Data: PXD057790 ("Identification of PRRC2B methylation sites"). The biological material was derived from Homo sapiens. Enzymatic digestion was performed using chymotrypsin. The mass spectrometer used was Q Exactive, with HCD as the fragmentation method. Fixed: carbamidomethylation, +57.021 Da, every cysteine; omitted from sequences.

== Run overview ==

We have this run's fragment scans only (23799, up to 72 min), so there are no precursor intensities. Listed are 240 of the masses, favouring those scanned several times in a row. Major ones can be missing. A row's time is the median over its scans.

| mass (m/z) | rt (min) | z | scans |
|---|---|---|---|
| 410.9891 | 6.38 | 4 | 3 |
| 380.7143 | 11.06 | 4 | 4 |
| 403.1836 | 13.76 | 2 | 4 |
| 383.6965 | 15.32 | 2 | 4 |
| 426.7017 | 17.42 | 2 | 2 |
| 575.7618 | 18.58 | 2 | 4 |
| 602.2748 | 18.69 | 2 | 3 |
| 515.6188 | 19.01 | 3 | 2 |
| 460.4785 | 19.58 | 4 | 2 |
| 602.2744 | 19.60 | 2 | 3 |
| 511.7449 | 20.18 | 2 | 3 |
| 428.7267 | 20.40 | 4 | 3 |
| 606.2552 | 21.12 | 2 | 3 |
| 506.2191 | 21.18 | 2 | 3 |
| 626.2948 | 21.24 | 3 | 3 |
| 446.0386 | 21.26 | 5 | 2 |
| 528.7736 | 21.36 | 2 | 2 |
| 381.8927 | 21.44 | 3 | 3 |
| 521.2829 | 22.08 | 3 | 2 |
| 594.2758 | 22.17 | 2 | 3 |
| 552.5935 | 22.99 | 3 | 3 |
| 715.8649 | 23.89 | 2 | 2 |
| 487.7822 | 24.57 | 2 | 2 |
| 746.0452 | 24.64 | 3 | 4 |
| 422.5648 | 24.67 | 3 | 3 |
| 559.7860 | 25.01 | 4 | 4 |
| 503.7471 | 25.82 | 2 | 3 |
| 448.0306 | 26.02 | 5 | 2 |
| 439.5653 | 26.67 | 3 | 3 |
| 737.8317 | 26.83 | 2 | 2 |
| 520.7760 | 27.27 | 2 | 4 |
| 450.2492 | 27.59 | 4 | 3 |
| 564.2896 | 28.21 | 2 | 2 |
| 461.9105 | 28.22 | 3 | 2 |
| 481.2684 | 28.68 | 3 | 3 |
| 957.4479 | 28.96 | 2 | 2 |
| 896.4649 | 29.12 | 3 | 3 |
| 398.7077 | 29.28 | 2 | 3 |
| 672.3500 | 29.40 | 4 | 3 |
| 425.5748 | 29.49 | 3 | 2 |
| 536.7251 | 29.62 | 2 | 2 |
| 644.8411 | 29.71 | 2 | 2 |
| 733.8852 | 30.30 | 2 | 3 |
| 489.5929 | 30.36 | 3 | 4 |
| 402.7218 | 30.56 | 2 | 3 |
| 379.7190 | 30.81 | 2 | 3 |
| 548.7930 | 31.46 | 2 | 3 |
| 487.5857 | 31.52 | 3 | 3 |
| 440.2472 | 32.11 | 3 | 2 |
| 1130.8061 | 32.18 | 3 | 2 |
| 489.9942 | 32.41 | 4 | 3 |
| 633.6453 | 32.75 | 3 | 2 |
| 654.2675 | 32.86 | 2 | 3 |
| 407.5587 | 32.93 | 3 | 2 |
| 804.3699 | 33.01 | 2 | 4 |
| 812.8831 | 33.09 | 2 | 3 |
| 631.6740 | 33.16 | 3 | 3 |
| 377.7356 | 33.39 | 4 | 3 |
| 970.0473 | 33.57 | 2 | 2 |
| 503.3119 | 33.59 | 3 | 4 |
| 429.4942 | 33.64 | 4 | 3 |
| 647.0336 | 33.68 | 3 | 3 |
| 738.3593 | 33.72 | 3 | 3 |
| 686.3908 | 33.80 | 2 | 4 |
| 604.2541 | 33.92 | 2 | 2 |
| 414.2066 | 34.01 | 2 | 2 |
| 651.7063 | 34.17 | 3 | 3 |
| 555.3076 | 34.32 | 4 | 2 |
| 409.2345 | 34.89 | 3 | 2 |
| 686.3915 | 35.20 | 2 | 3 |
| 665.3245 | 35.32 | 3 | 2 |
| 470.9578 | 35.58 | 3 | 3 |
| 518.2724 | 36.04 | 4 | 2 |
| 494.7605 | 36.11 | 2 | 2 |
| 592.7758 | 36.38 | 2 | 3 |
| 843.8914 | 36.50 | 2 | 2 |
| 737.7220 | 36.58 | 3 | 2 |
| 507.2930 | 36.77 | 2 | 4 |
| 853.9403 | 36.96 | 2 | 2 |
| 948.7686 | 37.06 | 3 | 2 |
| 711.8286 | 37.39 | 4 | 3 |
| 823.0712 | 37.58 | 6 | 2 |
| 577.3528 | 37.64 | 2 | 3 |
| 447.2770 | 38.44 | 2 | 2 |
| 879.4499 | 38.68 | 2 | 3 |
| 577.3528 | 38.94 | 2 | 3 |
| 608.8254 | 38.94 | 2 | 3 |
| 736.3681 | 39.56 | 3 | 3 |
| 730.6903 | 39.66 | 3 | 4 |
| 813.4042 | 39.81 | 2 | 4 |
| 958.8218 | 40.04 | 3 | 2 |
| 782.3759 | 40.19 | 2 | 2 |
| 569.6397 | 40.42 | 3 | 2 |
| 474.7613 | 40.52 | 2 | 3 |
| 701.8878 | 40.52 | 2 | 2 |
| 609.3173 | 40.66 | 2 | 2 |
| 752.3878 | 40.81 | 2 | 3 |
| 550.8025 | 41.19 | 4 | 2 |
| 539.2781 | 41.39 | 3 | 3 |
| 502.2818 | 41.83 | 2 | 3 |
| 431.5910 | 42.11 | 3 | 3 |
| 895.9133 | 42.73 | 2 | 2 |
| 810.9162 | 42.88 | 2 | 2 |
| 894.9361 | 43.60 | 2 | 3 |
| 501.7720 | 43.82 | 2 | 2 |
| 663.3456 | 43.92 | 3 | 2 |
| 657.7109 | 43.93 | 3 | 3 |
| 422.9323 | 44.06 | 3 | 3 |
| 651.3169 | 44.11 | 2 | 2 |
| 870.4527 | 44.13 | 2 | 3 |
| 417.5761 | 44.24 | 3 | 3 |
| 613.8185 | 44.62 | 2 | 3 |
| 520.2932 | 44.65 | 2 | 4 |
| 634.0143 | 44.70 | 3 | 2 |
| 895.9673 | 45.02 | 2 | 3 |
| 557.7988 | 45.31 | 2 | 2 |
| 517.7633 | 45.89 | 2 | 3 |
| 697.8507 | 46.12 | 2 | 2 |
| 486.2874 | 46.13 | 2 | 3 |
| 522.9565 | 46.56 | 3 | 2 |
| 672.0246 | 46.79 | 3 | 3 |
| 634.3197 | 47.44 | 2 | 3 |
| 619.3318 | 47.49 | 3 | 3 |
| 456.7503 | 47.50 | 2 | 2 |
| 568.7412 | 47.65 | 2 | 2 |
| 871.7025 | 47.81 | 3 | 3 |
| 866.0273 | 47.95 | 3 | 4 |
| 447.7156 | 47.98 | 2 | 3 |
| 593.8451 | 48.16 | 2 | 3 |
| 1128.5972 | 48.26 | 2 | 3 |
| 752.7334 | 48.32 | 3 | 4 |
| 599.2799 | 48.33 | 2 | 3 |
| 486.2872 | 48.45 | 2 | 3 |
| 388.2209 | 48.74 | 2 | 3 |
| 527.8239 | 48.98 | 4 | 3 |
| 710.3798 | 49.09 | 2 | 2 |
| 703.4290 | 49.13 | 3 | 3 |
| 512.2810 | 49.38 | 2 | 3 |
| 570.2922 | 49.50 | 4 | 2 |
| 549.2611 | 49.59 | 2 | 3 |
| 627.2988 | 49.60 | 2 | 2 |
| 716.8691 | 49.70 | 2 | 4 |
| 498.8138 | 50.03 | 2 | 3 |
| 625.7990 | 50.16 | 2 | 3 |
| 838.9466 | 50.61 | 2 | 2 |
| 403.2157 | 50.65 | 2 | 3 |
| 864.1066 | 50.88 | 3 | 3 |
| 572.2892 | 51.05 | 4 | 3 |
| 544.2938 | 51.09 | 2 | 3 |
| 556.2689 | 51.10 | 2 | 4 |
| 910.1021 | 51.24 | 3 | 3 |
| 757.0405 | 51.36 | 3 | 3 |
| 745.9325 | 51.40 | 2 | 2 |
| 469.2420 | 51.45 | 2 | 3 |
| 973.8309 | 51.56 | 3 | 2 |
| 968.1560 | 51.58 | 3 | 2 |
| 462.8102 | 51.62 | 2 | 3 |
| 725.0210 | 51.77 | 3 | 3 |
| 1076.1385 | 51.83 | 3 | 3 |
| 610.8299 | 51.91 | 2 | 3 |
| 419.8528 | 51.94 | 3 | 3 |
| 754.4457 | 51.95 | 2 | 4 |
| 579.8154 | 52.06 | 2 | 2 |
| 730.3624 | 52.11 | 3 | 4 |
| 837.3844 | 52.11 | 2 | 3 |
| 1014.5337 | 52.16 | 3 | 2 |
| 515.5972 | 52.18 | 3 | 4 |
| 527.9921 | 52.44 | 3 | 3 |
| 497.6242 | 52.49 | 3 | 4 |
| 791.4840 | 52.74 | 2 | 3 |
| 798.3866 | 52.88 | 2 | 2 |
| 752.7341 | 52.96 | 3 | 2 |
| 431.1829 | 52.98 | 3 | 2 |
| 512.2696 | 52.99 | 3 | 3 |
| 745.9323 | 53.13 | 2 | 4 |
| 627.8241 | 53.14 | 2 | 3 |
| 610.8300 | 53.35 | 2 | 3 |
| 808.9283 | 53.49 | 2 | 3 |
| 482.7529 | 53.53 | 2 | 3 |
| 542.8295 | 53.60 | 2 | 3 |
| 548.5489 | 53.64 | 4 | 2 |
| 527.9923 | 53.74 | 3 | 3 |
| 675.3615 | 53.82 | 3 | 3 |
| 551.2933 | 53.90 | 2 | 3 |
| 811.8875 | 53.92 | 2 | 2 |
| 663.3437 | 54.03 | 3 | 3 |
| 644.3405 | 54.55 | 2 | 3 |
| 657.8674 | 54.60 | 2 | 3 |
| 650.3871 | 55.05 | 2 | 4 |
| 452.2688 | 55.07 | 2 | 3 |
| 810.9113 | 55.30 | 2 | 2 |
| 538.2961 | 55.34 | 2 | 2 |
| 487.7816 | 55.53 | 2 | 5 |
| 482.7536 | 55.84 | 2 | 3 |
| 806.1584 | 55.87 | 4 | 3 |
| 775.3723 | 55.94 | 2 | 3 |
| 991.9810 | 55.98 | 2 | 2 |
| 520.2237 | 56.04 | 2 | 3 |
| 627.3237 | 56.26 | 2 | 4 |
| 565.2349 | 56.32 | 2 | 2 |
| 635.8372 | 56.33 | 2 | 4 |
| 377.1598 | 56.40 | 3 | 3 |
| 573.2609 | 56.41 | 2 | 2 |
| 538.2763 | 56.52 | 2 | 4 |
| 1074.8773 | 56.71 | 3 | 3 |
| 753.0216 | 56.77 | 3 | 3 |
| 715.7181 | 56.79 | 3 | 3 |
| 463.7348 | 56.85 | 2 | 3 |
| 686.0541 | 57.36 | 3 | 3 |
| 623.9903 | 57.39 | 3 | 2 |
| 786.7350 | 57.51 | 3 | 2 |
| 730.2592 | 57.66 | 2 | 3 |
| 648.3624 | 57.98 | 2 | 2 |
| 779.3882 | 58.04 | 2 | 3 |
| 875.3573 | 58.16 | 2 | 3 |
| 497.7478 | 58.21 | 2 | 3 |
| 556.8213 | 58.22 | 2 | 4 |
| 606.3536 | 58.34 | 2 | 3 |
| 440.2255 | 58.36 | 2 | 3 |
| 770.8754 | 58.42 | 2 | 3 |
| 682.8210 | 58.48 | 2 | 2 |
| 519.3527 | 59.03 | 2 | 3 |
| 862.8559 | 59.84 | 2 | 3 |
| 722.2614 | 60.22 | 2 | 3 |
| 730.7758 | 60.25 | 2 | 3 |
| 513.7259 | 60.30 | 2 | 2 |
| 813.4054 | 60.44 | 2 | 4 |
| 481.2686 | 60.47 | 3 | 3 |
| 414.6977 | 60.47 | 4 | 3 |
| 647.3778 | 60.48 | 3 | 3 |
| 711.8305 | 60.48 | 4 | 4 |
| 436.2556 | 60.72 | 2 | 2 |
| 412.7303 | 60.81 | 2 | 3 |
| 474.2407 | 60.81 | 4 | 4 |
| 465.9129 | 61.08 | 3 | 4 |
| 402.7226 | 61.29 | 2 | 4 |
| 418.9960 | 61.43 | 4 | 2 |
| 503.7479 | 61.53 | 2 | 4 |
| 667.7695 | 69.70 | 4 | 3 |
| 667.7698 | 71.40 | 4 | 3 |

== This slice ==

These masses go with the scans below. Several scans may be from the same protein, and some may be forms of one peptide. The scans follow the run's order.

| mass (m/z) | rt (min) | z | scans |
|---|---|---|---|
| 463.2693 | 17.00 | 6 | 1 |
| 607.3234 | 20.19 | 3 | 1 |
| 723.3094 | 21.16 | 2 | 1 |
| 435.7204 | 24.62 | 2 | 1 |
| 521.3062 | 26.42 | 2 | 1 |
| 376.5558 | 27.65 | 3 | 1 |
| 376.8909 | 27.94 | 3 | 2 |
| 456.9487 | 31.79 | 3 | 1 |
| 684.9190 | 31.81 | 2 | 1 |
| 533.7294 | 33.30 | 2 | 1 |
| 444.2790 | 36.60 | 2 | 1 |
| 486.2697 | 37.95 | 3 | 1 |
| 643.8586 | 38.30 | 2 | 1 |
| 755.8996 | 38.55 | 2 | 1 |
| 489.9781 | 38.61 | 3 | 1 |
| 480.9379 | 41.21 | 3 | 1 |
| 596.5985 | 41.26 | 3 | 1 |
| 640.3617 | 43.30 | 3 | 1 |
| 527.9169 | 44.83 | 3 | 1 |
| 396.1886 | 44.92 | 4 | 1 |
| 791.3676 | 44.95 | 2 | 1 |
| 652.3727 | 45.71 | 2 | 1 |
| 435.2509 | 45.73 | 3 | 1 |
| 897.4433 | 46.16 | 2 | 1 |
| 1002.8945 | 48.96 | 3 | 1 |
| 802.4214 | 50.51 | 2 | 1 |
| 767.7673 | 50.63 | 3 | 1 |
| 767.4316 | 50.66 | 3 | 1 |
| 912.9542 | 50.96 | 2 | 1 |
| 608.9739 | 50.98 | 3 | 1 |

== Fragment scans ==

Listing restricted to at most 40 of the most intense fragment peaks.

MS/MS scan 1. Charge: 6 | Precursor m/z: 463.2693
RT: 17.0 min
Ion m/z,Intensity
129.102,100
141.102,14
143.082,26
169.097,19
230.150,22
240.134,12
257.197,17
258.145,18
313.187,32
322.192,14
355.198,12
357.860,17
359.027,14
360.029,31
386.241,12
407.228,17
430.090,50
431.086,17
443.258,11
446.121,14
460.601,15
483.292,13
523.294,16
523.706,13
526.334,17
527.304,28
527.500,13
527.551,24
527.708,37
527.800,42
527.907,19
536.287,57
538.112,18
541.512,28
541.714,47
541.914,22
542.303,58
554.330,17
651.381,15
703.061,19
Likeliest peptide: AATKKPAPEKKPAEKKPTTEEKKPAA
Probability: 0.90
Protein: Large ribosomal subunit protein uL4 (RPL4, P36578)
Matched peaks: 143.082: b2 | 240.134: y3-H2O | 258.145: y3 | 313.187: y6-H2O(2+) | 322.192: y6(2+) | 355.198: b4-NH3 | 357.860: y10(3+) | 386.241: y4 | 443.258: y12(3+) | 483.292: b5-NH3 | 536.287: y10(2+) | 542.303: y15(3+) | 554.330: int. PAEKK | 651.381: b7-NH3 | 703.061: y19(3+)

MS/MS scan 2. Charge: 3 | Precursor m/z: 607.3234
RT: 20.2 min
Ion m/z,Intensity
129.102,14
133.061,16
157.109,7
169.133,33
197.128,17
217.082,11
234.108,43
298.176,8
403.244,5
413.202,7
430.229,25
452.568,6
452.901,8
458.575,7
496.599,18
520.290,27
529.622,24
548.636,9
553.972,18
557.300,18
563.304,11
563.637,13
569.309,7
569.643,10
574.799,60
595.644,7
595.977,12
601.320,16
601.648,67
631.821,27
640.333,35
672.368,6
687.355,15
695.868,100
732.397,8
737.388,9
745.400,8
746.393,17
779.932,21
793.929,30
Likeliest peptide: RHIRLENNDNKPVTN
Probability: 0.90
Protein: YTH domain-containing family protein 3 (YTHDF3, Q7Z739) (or a close relative)
Matched peaks: 133.061: y1 | 169.133: int. PV-CO | 197.128: int. PV | 217.082: y2-NH3 | 234.108: y2 | 298.176: int. PVT | 403.244: b6(2+) | 413.202: y4-NH3 | 430.229: y4 | 574.799: b9(2+) | 601.320: precursor-H2O(3+) | 601.648: precursor-NH3(3+) | 631.821: b10(2+) | 672.368: y6 | 687.355: b11-NH3(2+) | 695.868: b11(2+) | 793.929: b13(2+)

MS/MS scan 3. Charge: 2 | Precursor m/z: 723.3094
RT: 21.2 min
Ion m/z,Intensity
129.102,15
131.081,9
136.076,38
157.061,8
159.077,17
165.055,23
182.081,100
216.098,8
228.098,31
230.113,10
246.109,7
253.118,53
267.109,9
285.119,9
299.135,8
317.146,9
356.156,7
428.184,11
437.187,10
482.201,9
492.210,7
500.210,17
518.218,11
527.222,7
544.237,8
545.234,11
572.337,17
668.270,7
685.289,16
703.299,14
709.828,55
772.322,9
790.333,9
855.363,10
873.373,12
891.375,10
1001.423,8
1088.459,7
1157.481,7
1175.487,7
Likeliest peptide: GTSGSQGQSTQSSAY
Probability: 0.99
Protein: YTH domain-containing family protein 3 (YTHDF3, Q7Z739)
Matched peaks: 131.081: a2 | 136.076: imm Y | 159.077: b2 | 182.081: y1 | 216.098: int. SQ | 228.098: b3-H2O | 230.113: int. TQ | 246.109: b3 | 253.118: y2 | 285.119: b4-H2O | 299.135: int. QST-H2O | 317.146: int. QST | 500.210: b6-H2O | 518.218: b6 | 685.289: b8-H2O | 703.299: b8 | 772.322: b9-H2O | 790.333: b9 | 873.373: b10-H2O | 891.375: b10 | 1001.423: b11-H2O | 1088.459: b12-H2O | 1175.487: b13-H2O

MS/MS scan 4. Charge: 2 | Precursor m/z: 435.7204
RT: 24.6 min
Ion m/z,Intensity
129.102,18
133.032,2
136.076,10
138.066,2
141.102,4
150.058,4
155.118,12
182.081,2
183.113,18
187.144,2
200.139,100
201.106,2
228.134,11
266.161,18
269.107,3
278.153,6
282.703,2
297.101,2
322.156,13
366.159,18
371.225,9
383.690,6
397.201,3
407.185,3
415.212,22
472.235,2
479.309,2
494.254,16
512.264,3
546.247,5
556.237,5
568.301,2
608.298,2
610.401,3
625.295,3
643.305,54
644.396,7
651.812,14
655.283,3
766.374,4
Likeliest peptide: NLPMHKM
Probability: 0.99
Protein: Large ribosomal subunit protein uL4 (RPL4, P36578)
Matched peaks: 150.058: y1 | 200.139: a2 | 228.134: b2 | 266.161: int. HK | 269.107: int. MH | 278.153: y2 | 322.156: y5(2+) | 366.159: int. PMH | 397.201: y3-H2O | 415.212: y3 | 494.254: int. PMHK | 546.247: y4 | 643.305: y5

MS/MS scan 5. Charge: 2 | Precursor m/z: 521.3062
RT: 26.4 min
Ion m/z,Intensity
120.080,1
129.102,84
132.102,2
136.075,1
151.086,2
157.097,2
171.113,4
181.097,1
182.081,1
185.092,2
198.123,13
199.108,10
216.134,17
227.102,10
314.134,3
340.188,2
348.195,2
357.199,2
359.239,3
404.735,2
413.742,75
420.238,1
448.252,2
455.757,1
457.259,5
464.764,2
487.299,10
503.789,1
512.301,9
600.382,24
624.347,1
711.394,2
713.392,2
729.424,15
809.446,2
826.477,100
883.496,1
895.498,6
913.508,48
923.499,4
Likeliest peptide: KSPEIQRAL
Probability: 0.99
Protein: Large ribosomal subunit protein uL4 (RPL4, P36578)
Matched peaks: 132.102: y1 | 157.097: int. SP-CO | 185.092: int. SP | 198.123: b2-H2O | 199.108: b2-NH3 | 216.134: b2 | 227.102: int. PE | 314.134: int. SPE | 340.188: int. PEI | 359.239: y3 | 404.735: y7-H2O(2+) | 413.742: y7(2+) | 420.238: b7(2+) | 448.252: y8-H2O(2+) | 455.757: b8(2+) | 457.259: y8(2+) | 487.299: y4 | 512.301: precursor-H2O(2+) | 600.382: y5 | 624.347: int. PEIQR | 729.424: y6 | 809.446: y7-NH3 | 826.477: y7 | 895.498: y8-H2O | 913.508: y8

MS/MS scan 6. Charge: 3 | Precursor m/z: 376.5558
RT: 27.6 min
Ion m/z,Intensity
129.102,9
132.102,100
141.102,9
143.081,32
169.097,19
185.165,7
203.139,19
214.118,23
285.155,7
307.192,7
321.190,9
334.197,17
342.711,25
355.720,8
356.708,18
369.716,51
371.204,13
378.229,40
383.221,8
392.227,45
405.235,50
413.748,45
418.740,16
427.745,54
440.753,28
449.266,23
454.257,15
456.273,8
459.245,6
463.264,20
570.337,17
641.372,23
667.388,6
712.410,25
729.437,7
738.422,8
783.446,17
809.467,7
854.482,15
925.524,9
Likeliest peptide: RVDKAAAAAAAL
Probability: 0.99
Protein: Large ribosomal subunit protein uL4 (RPL4, P36578)
Matched peaks: 132.102: y1 | 143.081: int. AA | 203.139: y2 | 214.118: int. AAA | 285.155: int. AAAA | 321.190: b6(2+) | 356.708: b7(2+) | 371.204: b3 | 383.221: b8-H2O(2+) | 392.227: b8(2+) | 418.740: b9-H2O(2+) | 427.745: b9(2+) | 454.257: b10-H2O(2+) | 463.264: b10(2+) | 570.337: b5 | 641.372: b6 | 712.410: b7 | 783.446: b8 | 854.482: b9 | 925.524: b10

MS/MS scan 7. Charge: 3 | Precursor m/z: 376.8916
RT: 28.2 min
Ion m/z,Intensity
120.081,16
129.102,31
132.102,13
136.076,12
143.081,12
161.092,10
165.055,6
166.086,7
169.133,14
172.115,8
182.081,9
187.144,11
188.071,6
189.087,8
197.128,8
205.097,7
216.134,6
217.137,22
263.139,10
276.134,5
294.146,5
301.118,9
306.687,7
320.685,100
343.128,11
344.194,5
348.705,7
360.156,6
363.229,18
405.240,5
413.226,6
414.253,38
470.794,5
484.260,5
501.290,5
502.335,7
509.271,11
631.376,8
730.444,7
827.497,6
Likeliest peptide: STLPVNEKKL
Probability: 0.90
Matched peaks: 132.102: y1 | 161.092: a2 | 189.087: b2 | 414.253: y7(2+) | 470.794: y8(2+) | 631.376: y5 | 730.444: y6 | 827.497: y7

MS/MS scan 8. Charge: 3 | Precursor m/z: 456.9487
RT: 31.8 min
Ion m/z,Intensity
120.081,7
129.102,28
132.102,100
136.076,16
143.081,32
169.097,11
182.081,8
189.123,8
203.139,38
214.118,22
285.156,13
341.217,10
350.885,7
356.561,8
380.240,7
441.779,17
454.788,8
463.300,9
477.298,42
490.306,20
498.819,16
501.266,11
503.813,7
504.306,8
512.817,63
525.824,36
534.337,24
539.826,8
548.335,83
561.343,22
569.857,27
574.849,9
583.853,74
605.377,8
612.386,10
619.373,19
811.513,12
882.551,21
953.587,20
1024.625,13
Relative to scan 6, this peptide measures about 241.18 Da heavier. The peaks in common include scan 6's y1 and y2. Shifted by that mass, divided by the ion's charge: scan 6's b3 to 612.386 (b5 here), b5 to 811.513 (b7 here), b6 to 882.551 (b8 here), b6(2+) to 441.779 (b8(2+) here), b7 to 953.587 (b9 here).
Likeliest peptide: KLRVDKAAAAAAAL
Probability: 0.99
Protein: Large ribosomal subunit protein uL4 (RPL4, P36578)
Matched peaks: 132.102: y1 | 143.081: int. AA | 203.139: y2 | 214.118: int. AAA | 285.156: int. AAAA | 441.779: b8(2+) | 477.298: b9(2+) | 503.813: b10-H2O(2+) | 504.306: b10-NH3(2+) | 512.817: b10(2+) | 539.826: b11-NH3(2+) | 548.335: b11(2+) | 574.849: b12-H2O(2+) | 583.853: b12(2+) | 612.386: b5 | 619.373: b13(2+) | 811.513: b7 | 882.551: b8 | 953.587: b9 | 1024.625: b10

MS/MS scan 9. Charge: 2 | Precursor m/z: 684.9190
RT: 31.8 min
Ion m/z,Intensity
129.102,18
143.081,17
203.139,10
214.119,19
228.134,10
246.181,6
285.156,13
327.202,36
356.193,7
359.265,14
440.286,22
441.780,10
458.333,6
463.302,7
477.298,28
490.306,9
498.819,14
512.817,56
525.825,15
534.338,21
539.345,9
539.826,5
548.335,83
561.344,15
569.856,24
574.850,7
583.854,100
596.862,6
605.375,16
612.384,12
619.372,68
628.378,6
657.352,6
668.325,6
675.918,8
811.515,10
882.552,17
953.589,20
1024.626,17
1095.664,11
The same neutral mass as scan 8, in a different charge state and at about the same time. The peaks in common include scan 8's b9, b9(2+), b10, b10(2+), b11(2+), b12(2+), b13(2+) and y2.
Likeliest peptide: KLRVDKAAAAAAAL
Probability: 0.99
Protein: Large ribosomal subunit protein uL4 (RPL4, P36578)
Matched peaks: 143.081: int. AA | 203.139: y2 | 214.119: int. AAA | 285.156: int. AAAA | 327.202: y4-H2O | 441.780: b8(2+) | 477.298: b9(2+) | 512.817: b10(2+) | 539.826: b11-NH3(2+) | 548.335: b11(2+) | 574.850: b12-H2O(2+) | 583.854: b12(2+) | 612.384: b5 | 619.372: b13(2+) | 675.918: precursor-H2O(2+) | 811.515: b7 | 882.552: b8 | 953.589: b9 | 1024.626: b10 | 1095.664: b11

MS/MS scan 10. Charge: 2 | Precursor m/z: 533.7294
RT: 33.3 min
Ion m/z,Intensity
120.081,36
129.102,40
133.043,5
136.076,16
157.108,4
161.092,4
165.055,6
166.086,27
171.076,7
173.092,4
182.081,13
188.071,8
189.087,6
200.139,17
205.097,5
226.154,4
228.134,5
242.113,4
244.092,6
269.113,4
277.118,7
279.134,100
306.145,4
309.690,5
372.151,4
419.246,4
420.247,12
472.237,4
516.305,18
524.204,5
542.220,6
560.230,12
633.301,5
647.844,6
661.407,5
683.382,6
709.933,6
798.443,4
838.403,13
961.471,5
Likeliest peptide: STAGDQPMPY
Probability: 0.90
Protein: YTH domain-containing family protein 3 (YTHDF3, Q7Z739)
Matched peaks: 136.076: imm Y | 161.092: a2 | 171.076: b2-H2O | 182.081: y1 | 189.087: b2 | 242.113: b3-H2O | 244.092: int. AGD | 279.134: y2 | 372.151: int. AGDQ | 542.220: b6-H2O | 560.230: b6

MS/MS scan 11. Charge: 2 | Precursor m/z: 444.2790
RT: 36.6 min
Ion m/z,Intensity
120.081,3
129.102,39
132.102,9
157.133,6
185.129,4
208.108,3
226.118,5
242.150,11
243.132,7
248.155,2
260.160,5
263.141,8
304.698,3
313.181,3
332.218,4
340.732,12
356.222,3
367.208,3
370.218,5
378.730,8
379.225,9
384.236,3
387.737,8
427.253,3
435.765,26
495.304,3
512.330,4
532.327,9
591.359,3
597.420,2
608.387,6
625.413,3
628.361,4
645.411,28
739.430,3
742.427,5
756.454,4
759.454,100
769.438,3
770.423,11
Likeliest peptide: KNLRIML
Probability: 0.99
Protein: Large ribosomal subunit protein uL4 (RPL4, P36578)
Matched peaks: 132.102: y1 | 226.118: b2-NH3 | 248.155: b4-NH3(2+) | 263.141: y2 | 304.698: b5-NH3(2+) | 370.218: b6-NH3(2+) | 378.730: b6(2+) | 384.236: int. NLR | 435.765: precursor-NH3(2+) | 495.304: b4-NH3 | 512.330: b4 | 532.327: y4 | 597.420: a5 | 608.387: b5-NH3 | 625.413: b5 | 645.411: y5 | 739.430: b6-NH3 | 742.427: y6-NH3 | 756.454: b6 | 759.454: y6

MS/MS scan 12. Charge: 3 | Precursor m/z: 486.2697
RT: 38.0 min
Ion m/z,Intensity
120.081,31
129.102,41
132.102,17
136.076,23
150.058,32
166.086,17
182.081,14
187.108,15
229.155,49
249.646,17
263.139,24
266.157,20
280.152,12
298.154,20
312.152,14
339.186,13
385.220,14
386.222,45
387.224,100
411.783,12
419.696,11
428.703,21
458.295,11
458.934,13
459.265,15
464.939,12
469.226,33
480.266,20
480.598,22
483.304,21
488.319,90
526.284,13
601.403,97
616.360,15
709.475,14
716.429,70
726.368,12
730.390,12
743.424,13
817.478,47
Likeliest peptide: HKM[Oxidation]INTDLSRIL
Probability: 0.99
Protein: Large ribosomal subunit protein uL4 (RPL4, P36578)
Matched peaks: 132.102: y1 | 312.152: b5-NH3(2+) | 419.696: b7-H2O(2+) | 428.703: b7(2+) | 464.939: precursor-CH4SO(3+) | 480.266: precursor-H2O(3+) | 480.598: precursor-NH3(3+) | 488.319: y4 | 526.284: b4 | 601.403: y5 | 716.429: y6 | 817.478: y7

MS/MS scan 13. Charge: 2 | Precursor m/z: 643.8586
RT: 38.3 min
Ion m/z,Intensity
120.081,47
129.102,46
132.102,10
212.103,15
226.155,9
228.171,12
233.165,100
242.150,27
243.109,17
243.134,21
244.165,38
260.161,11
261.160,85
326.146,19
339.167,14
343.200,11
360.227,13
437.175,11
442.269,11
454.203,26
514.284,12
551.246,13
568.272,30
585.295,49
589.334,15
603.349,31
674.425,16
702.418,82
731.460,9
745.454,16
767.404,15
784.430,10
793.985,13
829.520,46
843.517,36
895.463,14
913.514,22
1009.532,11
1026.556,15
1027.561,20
Likeliest peptide: IFVKDVPNNQL
Probability: 0.99
Protein: YTH domain-containing family protein 3 (YTHDF3, Q7Z739) (or a close relative)
Matched peaks: 120.081: imm F | 132.102: y1 | 212.103: int. PN | 228.171: int. VK | 233.165: a2 | 242.150: y2-H2O | 243.109: int. NQ | 243.134: y2-NH3 | 260.161: y2 | 261.160: b2 | 326.146: int. PNN | 343.200: b6-NH3(2+) | 360.227: b3 | 442.269: int. VKDV | 454.203: int. PNNQ | 514.284: b9(2+) | 568.272: y5-NH3 | 585.295: y5 | 603.349: b5 | 674.425: a6 | 702.418: b6 | 913.514: b8 | 1026.556: y9 | 1027.561: b9

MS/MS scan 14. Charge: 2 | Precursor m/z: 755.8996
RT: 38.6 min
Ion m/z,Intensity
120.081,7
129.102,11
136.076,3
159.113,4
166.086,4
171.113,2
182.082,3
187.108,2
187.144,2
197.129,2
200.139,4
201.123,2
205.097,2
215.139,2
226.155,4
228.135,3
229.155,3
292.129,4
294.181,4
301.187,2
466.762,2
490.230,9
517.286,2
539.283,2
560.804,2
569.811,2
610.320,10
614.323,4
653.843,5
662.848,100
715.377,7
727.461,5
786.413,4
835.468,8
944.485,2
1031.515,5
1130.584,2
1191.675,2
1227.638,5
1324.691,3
Likeliest peptide: SVPPVSSAAPKPTSW
Probability: 0.99
Protein: YTH domain-containing family protein 3 (YTHDF3, Q7Z739)
Matched peaks: 159.113: a2 | 187.108: b2 | 197.129: int. VP | 205.097: y1 | 226.155: int. PK | 292.129: y2 | 294.181: int. VPP | 490.230: y4 | 539.283: int. PPVSSA | 614.323: y12(2+) | 662.848: y13(2+) | 715.377: y6 | 786.413: y7 | 944.485: y9 | 1031.515: y10 | 1130.584: y11 | 1227.638: y12 | 1324.691: y13

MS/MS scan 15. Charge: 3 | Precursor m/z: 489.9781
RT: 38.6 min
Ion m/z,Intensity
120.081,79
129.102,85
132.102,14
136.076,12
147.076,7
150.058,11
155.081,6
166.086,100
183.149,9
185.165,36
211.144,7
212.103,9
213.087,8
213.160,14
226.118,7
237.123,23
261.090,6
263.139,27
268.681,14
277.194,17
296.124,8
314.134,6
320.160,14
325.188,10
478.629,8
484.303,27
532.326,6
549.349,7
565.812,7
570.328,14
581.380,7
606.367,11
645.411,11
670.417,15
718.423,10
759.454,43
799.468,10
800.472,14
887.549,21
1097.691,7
Against scan 11, the neutral mass is about 580.37 Da heavier. Shared peaks include that scan's y1, y2, y4, y5 and y6.
Likeliest peptide: KKNPLKNLRIML
Probability: 0.99
Protein: Large ribosomal subunit protein uL4 (RPL4, P36578)
Matched peaks: 129.102: b2(2+) | 132.102: y1 | 263.139: y2 | 325.188: int. NPL | 484.303: precursor-NH3(3+) | 532.326: y4 | 549.349: y9(2+) | 581.380: b5 | 606.367: y10(2+) | 645.411: y5 | 670.417: y11(2+) | 759.454: y6 | 887.549: y7 | 1097.691: y9

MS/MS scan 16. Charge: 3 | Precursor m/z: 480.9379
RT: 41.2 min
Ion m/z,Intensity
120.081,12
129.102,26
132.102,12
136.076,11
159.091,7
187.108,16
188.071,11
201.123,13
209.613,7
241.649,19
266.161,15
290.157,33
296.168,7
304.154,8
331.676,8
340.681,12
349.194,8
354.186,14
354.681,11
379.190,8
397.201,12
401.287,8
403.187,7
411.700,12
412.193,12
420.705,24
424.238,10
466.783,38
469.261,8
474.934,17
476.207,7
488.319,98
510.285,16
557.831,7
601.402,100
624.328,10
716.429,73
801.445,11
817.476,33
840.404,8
Against scan 12, this peptide measures about 16.00 Da lighter. Shared peaks include that scan's y1, y4, y5, y6 and y7. Shifted by that mass, divided by the ion's charge: that scan's b4 to 510.285, b7(2+) to 420.705.
Likeliest peptide: HKMINTDLSRIL
Probability: 0.99
Protein: Large ribosomal subunit protein uL4 (RPL4, P36578)
Matched peaks: 132.102: y1 | 201.123: int. LS | 266.161: b2 | 304.154: b5-NH3(2+) | 354.186: b6-H2O(2+) | 354.681: b6-NH3(2+) | 379.190: b3-H2O | 397.201: b3 | 401.287: y3 | 411.700: b7-H2O(2+) | 412.193: b7-NH3(2+) | 420.705: b7(2+) | 474.934: precursor-H2O(3+) | 488.319: y4 | 510.285: b4 | 601.402: y5 | 624.328: b5 | 716.429: y6 | 817.476: y7 | 840.404: b7

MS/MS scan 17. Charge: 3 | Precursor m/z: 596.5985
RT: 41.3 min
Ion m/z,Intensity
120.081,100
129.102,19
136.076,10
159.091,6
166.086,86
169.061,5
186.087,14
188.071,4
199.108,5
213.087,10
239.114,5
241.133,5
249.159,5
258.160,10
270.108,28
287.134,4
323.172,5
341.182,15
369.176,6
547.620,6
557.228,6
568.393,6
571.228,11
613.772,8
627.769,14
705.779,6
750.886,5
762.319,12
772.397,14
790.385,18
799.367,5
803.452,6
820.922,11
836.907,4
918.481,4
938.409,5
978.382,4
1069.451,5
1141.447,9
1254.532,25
Likeliest peptide: GQMSNGEHHYIPDGVF
Probability: 0.90
Protein: YTH domain-containing family protein 3 (YTHDF3, Q7Z739)
Matched peaks: 120.081: imm F | 136.076: imm Y | 166.086: y1 | 169.061: b2-NH3 | 186.087: b2 | 213.087: int. PD | 270.108: int. PDG | 369.176: int. PDGV | 571.228: b10(2+) | 627.769: b11(2+) | 762.319: b14(2+) | 978.382: b9 | 1141.447: b10 | 1254.532: b11

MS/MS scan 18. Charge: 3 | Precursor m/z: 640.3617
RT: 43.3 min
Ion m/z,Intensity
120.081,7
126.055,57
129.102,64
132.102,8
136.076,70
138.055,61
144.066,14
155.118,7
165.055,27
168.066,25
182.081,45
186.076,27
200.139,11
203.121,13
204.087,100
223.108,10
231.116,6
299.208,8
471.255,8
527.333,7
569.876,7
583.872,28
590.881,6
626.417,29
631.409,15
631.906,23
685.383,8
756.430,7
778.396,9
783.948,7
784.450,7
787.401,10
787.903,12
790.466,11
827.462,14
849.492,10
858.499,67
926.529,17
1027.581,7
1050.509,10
Likeliest peptide: KIGGDLTAAVTKTVGTAL, carrying O-linked sugar of composition HexNAc1 (+203.079 Da) at an undetermined site
Probability: 0.90
Protein: YTH domain-containing family protein 3 (YTHDF3, Q7Z739)
Matched peaks: 132.102: y1 | 138.055: HexNAc fragment | 144.066: HexNAc fragment | 168.066: HexNAc-2H2O | 186.076: HexNAc-H2O | 204.087: HexNAc | 299.208: b3 | 471.255: b5 | 685.383: b7 | 756.430: b8 | 783.948: b17-H2O(2+) | 784.450: b17-NH3(2+) | 790.466: y8 | 827.462: b9 | 858.499: Y0(2+) | 926.529: b10 | 1027.581: b11

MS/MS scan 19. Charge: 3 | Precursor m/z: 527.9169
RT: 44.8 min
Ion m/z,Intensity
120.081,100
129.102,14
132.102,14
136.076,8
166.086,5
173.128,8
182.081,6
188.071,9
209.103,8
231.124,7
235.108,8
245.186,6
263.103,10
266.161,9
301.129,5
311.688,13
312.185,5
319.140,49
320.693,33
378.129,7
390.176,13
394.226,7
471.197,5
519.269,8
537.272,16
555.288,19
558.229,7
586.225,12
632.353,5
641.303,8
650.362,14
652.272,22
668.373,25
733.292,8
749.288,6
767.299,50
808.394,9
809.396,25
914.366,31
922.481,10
Likeliest peptide: KHTTSIFDDFAHY
Probability: 0.99
Protein: YTH domain-containing family protein 3 (YTHDF3, Q7Z739) (or a close relative)
Matched peaks: 120.081: imm F | 136.076: imm Y | 182.081: y1 | 209.103: int. AH | 235.108: int. FD-CO | 263.103: int. FD | 266.161: b2 | 301.129: y2-H2O | 319.140: y2 | 378.129: int. FDD | 390.176: y3 | 471.197: int. DFAH | 537.272: b5-H2O | 555.288: b5 | 650.362: b6-H2O | 652.272: y5 | 668.373: b6 | 749.288: y6-H2O | 767.299: y6 | 914.366: y7

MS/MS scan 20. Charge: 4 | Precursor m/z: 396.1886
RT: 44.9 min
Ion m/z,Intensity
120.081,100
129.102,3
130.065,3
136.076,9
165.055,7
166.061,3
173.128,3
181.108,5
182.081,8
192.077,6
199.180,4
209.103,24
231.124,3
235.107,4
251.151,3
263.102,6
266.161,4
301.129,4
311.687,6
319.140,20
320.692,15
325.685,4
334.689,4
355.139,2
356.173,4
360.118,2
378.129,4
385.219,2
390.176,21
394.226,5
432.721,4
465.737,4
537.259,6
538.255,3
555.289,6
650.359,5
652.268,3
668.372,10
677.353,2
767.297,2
The same neutral mass as scan 19, at another charge and at about the same time. Shared peaks include that scan's b2, b5, b6, y1, y2, y3, y5 and y6.
Likeliest peptide: KHTTSIFDDFAHY
Probability: 0.99
Protein: YTH domain-containing family protein 3 (YTHDF3, Q7Z739) (or a close relative)
Matched peaks: 120.081: imm F | 136.076: imm Y | 181.108: int. AH-CO | 182.081: y1 | 209.103: int. AH | 235.107: int. FD-CO | 263.102: int. FD | 266.161: b2 | 301.129: y2-H2O | 319.140: y2 | 325.685: b6-H2O(2+) | 334.689: b6(2+) | 356.173: int. FAH | 378.129: int. FDD | 390.176: y3 | 465.737: b8(2+) | 555.289: b5 | 650.359: b6-H2O | 652.268: y5 | 668.372: b6 | 767.297: y6

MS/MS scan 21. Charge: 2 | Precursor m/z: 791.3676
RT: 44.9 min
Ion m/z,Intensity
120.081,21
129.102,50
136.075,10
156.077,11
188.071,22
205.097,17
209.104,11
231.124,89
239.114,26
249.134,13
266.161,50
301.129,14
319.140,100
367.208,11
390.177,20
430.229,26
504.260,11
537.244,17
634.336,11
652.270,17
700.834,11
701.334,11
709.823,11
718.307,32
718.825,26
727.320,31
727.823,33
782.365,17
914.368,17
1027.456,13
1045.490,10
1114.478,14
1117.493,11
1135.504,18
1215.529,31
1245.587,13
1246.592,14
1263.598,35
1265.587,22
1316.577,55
The same neutral mass as scan 20, in a different charge state and at about the same time. Recurring here: that scan's b2, y2, y3 and y5.
Likeliest peptide: KHTTSIFDDFAHY
Probability: 0.99
Protein: YTH domain-containing family protein 3 (YTHDF3, Q7Z739) (or a close relative)
Matched peaks: 120.081: imm F | 136.075: imm Y | 209.104: int. AH | 239.114: int. HT | 249.134: b2-NH3 | 266.161: b2 | 301.129: y2-H2O | 319.140: y2 | 367.208: b3 | 390.177: y3 | 537.244: y4 | 652.270: y5 | 700.834: b12(2+) | 701.334: b12(2+) 13C | 727.320: y12(2+) | 727.823: y12(2+) 13C | 782.365: precursor-H2O(2+) | 914.368: y7 | 1027.456: y8 | 1045.490: b9 | 1114.478: y9 | 1215.529: y10 | 1245.587: b11-H2O | 1246.592: b11-H2O 13C | 1263.598: b11 | 1316.577: y11

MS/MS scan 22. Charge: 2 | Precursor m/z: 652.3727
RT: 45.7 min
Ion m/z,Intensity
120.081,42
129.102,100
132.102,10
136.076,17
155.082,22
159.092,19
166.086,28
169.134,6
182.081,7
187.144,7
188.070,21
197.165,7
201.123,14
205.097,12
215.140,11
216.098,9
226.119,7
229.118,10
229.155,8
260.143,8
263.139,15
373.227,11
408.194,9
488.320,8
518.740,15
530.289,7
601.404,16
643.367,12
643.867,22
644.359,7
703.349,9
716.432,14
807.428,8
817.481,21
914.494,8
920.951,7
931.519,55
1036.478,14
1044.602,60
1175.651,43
Against scan 16, the neutral mass is about 137.06 Da lighter. The peaks in common include scan 16's y1, y4, y5, y6 and y7. Shifted by that mass: scan 16's b3 to 260.143 (b2 here), b4 to 373.227 (b3 here), b7 to 703.349 (b6 here).
Likeliest peptide: KMINTDLSRIL
Probability: 0.99
Protein: Large ribosomal subunit protein uL4 (RPL4, P36578)
Matched peaks: 132.102: y1 | 201.123: int. LS | 216.098: int. NT | 229.118: int. DL | 260.143: b2 | 373.227: b3 | 488.320: y4 | 530.289: b9(2+) | 601.404: y5 | 643.367: precursor-H2O(2+) | 643.867: precursor-NH3(2+) | 703.349: b6 | 716.432: y6 | 817.481: y7 | 914.494: y8-NH3 | 931.519: y8 | 1044.602: y9 | 1175.651: y10

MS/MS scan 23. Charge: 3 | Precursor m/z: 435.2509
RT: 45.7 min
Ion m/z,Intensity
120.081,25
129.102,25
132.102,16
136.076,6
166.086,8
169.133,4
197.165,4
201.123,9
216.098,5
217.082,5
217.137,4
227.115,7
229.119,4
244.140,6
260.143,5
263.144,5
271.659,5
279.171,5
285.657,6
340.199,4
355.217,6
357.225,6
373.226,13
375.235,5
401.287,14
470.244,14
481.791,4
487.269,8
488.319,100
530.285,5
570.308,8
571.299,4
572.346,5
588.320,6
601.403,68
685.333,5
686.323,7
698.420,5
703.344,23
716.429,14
The same neutral mass as scan 22, in a different charge state and at about the same time. Recurring here: that scan's b2, b3, b6, b9(2+), y1, y4, y5 and y6.
Likeliest peptide: KMINTDLSRIL
Probability: 0.99
Protein: Large ribosomal subunit protein uL4 (RPL4, P36578)
Matched peaks: 132.102: y1 | 201.123: int. LS | 216.098: int. NT | 217.082: int. TD | 229.119: int. DL | 244.140: b4(2+) | 260.143: b2 | 285.657: b5-H2O(2+) | 355.217: b3-H2O | 357.225: int. LSR | 373.226: b3 | 401.287: y3 | 470.244: b4-NH3 | 487.269: b4 | 488.319: y4 | 530.285: b9(2+) | 570.308: b5-H2O | 588.320: b5 | 601.403: y5 | 685.333: b6-H2O | 686.323: b6-NH3 | 698.420: y6-H2O | 703.344: b6 | 716.429: y6

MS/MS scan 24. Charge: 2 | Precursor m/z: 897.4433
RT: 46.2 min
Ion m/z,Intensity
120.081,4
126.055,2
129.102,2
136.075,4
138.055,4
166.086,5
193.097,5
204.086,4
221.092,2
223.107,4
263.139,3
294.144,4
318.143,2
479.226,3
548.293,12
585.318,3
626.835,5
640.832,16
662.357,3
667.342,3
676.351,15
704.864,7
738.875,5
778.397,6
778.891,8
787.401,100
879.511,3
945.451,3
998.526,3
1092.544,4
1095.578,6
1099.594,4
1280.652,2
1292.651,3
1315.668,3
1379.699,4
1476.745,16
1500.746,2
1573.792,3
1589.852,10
Likeliest peptide: GYPPSSLGRAITDGQAGF
Probability: 0.99
Protein: YTH domain-containing family protein 3 (YTHDF3, Q7Z739)
Matched peaks: 120.081: imm F | 136.075: imm Y | 166.086: y1 | 193.097: a2 | 221.092: b2 | 223.107: y2 | 294.144: y3 | 318.143: b3 | 479.226: y5 | 738.875: y15(2+) | 778.397: y16-H2O(2+) | 778.891: y16-NH3(2+) | 787.401: y16(2+) | 1092.544: y11 | 1099.594: b11 | 1292.651: y13 | 1315.668: b13 | 1379.699: y14 | 1476.745: y15 | 1500.746: b15 | 1573.792: y16

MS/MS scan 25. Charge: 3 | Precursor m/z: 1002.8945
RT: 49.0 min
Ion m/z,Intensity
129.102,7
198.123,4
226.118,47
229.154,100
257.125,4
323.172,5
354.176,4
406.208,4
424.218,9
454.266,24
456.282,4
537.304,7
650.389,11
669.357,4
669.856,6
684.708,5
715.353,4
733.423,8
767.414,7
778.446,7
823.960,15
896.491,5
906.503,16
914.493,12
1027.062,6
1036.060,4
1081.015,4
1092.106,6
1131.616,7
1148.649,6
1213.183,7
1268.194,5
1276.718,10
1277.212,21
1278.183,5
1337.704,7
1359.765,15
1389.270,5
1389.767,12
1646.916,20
Likeliest peptide: DEKGSVVKAPPTQPVLPPQTIIQQPQPL isolated at M+1
Probability: 0.90
Protein: YTH domain-containing family protein 3 (YTHDF3, Q7Z739)
Matched peaks: 198.123: int. QP-CO | 226.118: int. QP | 229.154: y2 | 257.125: int. QQ | 323.172: int. PPQ | 354.176: int. QQP | 424.218: int. PPTQ | 454.266: y4 | 456.282: int. QTII | 537.304: int. PPQTI | 650.389: int. PPQTII | 669.357: b13(2+) | 669.856: b13(2+) 13C | 767.414: b15(2+) | 823.960: b16(2+) | 896.491: b9-H2O | 914.493: b9 | 1092.106: b21(2+) | 1148.649: b22(2+) | 1268.194: b24-NH3(2+) | 1276.718: b24(2+) | 1277.212: b24(2+) 13C | 1337.704: b13 | 1359.765: y12 | 1389.270: b26(2+) | 1389.767: b26(2+) 13C | 1646.916: b16

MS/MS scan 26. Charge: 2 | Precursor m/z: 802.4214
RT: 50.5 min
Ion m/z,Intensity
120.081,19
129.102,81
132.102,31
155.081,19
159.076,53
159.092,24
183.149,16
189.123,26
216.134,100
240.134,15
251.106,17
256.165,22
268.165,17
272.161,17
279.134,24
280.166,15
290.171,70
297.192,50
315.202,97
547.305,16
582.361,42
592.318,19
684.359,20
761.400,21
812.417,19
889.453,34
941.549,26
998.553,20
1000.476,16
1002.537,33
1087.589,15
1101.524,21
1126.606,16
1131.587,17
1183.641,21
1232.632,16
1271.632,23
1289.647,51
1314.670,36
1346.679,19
Likeliest peptide: SKVPGISSIEQGMTGL
Probability: 0.99
Protein: YTH domain-containing family protein 3 (YTHDF3, Q7Z739)
Matched peaks: 132.102: y1 | 155.081: int. PG | 159.076: int. TG | 189.123: y2 | 216.134: b2 | 268.165: int. PGI | 272.161: y3-H2O | 290.171: y3 | 297.192: b3-H2O | 315.202: b3 | 582.361: b6 | 592.318: b12(2+) | 998.553: b10 | 1126.606: b11 | 1183.641: b12 | 1271.632: y13-H2O | 1289.647: y13 | 1314.670: b13

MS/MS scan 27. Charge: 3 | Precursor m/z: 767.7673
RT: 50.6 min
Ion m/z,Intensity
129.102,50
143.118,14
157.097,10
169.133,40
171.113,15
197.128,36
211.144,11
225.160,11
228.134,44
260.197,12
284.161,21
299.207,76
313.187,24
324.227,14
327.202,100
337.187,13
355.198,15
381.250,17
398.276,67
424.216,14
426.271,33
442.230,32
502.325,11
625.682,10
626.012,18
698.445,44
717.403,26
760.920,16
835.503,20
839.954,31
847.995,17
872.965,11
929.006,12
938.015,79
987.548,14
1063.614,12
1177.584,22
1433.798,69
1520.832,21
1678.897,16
Likeliest peptide: GLGVVPVSASPSSVEVHPVLEKL isolated at M+1
Probability: 0.99
Protein: YTH domain-containing family protein 3 (YTHDF3, Q7Z739)
Matched peaks: 129.102: int. GV-CO | 143.118: a2 | 157.097: int. GV | 169.133: int. VP-CO | 171.113: b2 | 197.128: int. VP | 228.134: b3 | 260.197: y2 | 284.161: int. PVS | 299.207: a4 | 327.202: b4 | 355.198: int. PVSA | 398.276: a5 | 426.271: b5 | 442.230: int. PVSAS | 502.325: y4 | 698.445: y6 | 717.403: y13(2+) | 760.920: y14(2+) | 835.503: y7 | 839.954: y16(2+) | 929.006: y18-H2O(2+) | 938.015: y18(2+) | 987.548: y19(2+) | 1063.614: y9 | 1433.798: y13 | 1520.832: y14 | 1678.897: y16

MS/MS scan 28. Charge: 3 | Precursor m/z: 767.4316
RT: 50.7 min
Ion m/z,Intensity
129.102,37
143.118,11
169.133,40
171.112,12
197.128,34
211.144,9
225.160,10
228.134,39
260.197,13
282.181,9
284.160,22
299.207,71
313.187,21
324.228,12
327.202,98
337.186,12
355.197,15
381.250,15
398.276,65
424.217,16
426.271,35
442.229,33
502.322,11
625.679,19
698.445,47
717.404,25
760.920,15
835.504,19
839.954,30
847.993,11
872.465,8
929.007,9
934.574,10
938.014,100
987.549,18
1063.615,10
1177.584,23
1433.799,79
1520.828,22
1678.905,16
Likeliest peptide: GLGVVPVSASPSSVEVHPVLEKL
Probability: 0.99
Protein: YTH domain-containing family protein 3 (YTHDF3, Q7Z739)
Matched peaks: 143.118: a2 | 169.133: int. VP-CO | 171.112: b2 | 197.128: int. VP | 228.134: b3 | 260.197: y2 | 284.160: int. PVS | 299.207: a4 | 327.202: b4 | 355.197: int. PVSA | 398.276: a5 | 426.271: b5 | 442.229: int. PVSAS | 502.322: y4 | 698.445: y6 | 717.404: y13(2+) | 760.920: y14(2+) | 835.504: y7 | 839.954: y16(2+) | 929.007: y18-H2O(2+) | 934.574: y8 | 938.014: y18(2+) | 987.549: y19(2+) | 1063.615: y9 | 1433.799: y13 | 1520.828: y14 | 1678.905: y16

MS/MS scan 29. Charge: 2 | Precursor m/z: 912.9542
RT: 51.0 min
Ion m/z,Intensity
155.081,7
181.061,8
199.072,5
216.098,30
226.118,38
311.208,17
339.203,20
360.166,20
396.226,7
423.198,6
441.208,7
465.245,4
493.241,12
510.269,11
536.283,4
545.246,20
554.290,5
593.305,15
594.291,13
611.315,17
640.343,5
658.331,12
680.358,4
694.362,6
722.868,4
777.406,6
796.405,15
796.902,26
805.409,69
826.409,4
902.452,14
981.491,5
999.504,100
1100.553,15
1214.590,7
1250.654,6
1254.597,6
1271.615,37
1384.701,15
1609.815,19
Likeliest peptide: SQPGALGNTPPFLGQHGF
Probability: 0.99
Protein: YTH domain-containing family protein 3 (YTHDF3, Q7Z739)
Matched peaks: 155.081: int. PG | 199.072: b2-NH3 | 216.098: b2 | 226.118: int. QP | 339.203: int. PGAL | 360.166: y3 | 396.226: int. PGALG | 423.198: b5-H2O | 441.208: b5 | 510.269: int. PGALGN | 536.283: b6-H2O | 545.246: y5 | 554.290: b6 | 593.305: b7-H2O | 594.291: b7-NH3 | 611.315: b7 | 640.343: int. PPFLGQ | 658.331: y6 | 796.405: y16-H2O(2+) | 796.902: y16-NH3(2+) | 826.409: b9 | 902.452: y8 | 999.504: y9 | 1100.553: y10 | 1214.590: y11 | 1254.597: y12-NH3 | 1271.615: y12 | 1384.701: y13 | 1609.815: y16

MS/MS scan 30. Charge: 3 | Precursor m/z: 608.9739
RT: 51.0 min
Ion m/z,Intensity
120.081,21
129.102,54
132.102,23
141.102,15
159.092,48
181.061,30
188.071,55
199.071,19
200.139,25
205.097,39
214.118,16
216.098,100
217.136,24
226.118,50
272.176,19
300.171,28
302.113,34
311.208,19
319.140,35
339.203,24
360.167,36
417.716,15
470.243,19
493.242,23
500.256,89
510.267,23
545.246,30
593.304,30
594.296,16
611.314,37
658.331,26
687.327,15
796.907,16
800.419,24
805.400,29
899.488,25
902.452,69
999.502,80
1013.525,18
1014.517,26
The same neutral mass as scan 29, in a different charge state and at about the same time. Shared peaks include that scan's b2, b7, y3, y5, y6, y8 and y9.
Likeliest peptide: SQPGALGNTPPFLGQHGF
Probability: 0.90
Protein: YTH domain-containing family protein 3 (YTHDF3, Q7Z739)
Matched peaks: 120.081: imm F | 199.071: b2-NH3 | 205.097: y2-H2O | 216.098: b2 | 226.118: int. QP | 339.203: int. PGAL | 360.167: y3 | 500.256: y9(2+) | 510.267: int. PGALGN | 545.246: y5 | 593.304: b7-H2O | 611.314: b7 | 658.331: y6 | 805.400: y7 | 902.452: y8 | 999.502: y9

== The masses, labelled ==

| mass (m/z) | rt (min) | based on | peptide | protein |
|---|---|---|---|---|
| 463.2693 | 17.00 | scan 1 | AATKKPAPEKKPAEKKPTTEEKKPAA | RPL4 |
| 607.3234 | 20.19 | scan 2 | RHIRLENNDNKPVTN | YTHDF3 (or a close relative) |
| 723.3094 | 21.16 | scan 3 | GTSGSQGQSTQSSAY | YTHDF3 |
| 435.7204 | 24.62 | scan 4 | NLPMHKM | RPL4 |
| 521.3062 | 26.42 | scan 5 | KSPEIQRAL | RPL4 |
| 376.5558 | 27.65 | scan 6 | RVDKAAAAAAAL | RPL4 |
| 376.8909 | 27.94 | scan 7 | STLPVNEKKL | - |
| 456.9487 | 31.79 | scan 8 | KLRVDKAAAAAAAL | RPL4 |
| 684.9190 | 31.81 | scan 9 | KLRVDKAAAAAAAL | RPL4 |
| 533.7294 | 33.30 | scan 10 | STAGDQPMPY | YTHDF3 |
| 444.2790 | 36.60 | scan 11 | KNLRIML | RPL4 |
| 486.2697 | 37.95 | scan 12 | HKM[Oxidation]INTDLSRIL | RPL4 |
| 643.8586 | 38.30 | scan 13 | IFVKDVPNNQL | YTHDF3 (or a close relative) |
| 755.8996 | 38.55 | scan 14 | SVPPVSSAAPKPTSW | YTHDF3 |
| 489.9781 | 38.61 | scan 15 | KKNPLKNLRIML | RPL4 |
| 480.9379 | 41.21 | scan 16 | HKMINTDLSRIL | RPL4 |
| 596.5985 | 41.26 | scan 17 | GQMSNGEHHYIPDGVF | YTHDF3 |
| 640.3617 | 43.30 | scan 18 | KIGGDLTAAVTKTVGTAL + O-linked sugar of composition HexNAc1 (+203.079 Da) (site open) | YTHDF3 |
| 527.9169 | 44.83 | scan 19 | KHTTSIFDDFAHY | YTHDF3 (or a close relative) |
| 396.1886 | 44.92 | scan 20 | KHTTSIFDDFAHY | YTHDF3 (or a close relative) |
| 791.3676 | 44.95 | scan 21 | KHTTSIFDDFAHY | YTHDF3 (or a close relative) |
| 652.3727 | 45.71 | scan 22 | KMINTDLSRIL | RPL4 |
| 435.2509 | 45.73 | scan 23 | KMINTDLSRIL | RPL4 |
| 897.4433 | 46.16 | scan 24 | GYPPSSLGRAITDGQAGF | YTHDF3 |
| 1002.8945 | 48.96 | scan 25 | DEKGSVVKAPPTQPVLPPQTIIQQPQPL isolated at M+1 | YTHDF3 |
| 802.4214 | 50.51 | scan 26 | SKVPGISSIEQGMTGL | YTHDF3 |
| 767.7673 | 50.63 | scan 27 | GLGVVPVSASPSSVEVHPVLEKL isolated at M+1 | YTHDF3 |
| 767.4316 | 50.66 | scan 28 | GLGVVPVSASPSSVEVHPVLEKL | YTHDF3 |
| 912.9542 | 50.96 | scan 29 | SQPGALGNTPPFLGQHGF | YTHDF3 |
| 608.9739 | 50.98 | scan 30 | SQPGALGNTPPFLGQHGF | YTHDF3 |

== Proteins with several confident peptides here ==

- Scans 1, 4, 5, 6, 8, 9, 11, 12, 15, 16, 22 and 23: 9 peptides of Large ribosomal subunit protein uL4 (RPL4, P36578). These scans cover residues 278-302, 315-326, 348-361 and 402-427 of its 427 residues.
- Scans 2, 3, 10, 13, 14, 17, 18, 19, 20, 21, 24, 25, 26, 27, 28, 29 and 30: 13 peptides of YTH domain-containing family protein 3 (YTHDF3, Q7Z739). These scans cover residues 77-86, 91-124, 137-151, 156-173, 179-212, 224-238, 280-307, 376-398, 506-531 and 554-566 of its 585 residues. 3 of the peptides could also come from a close relative.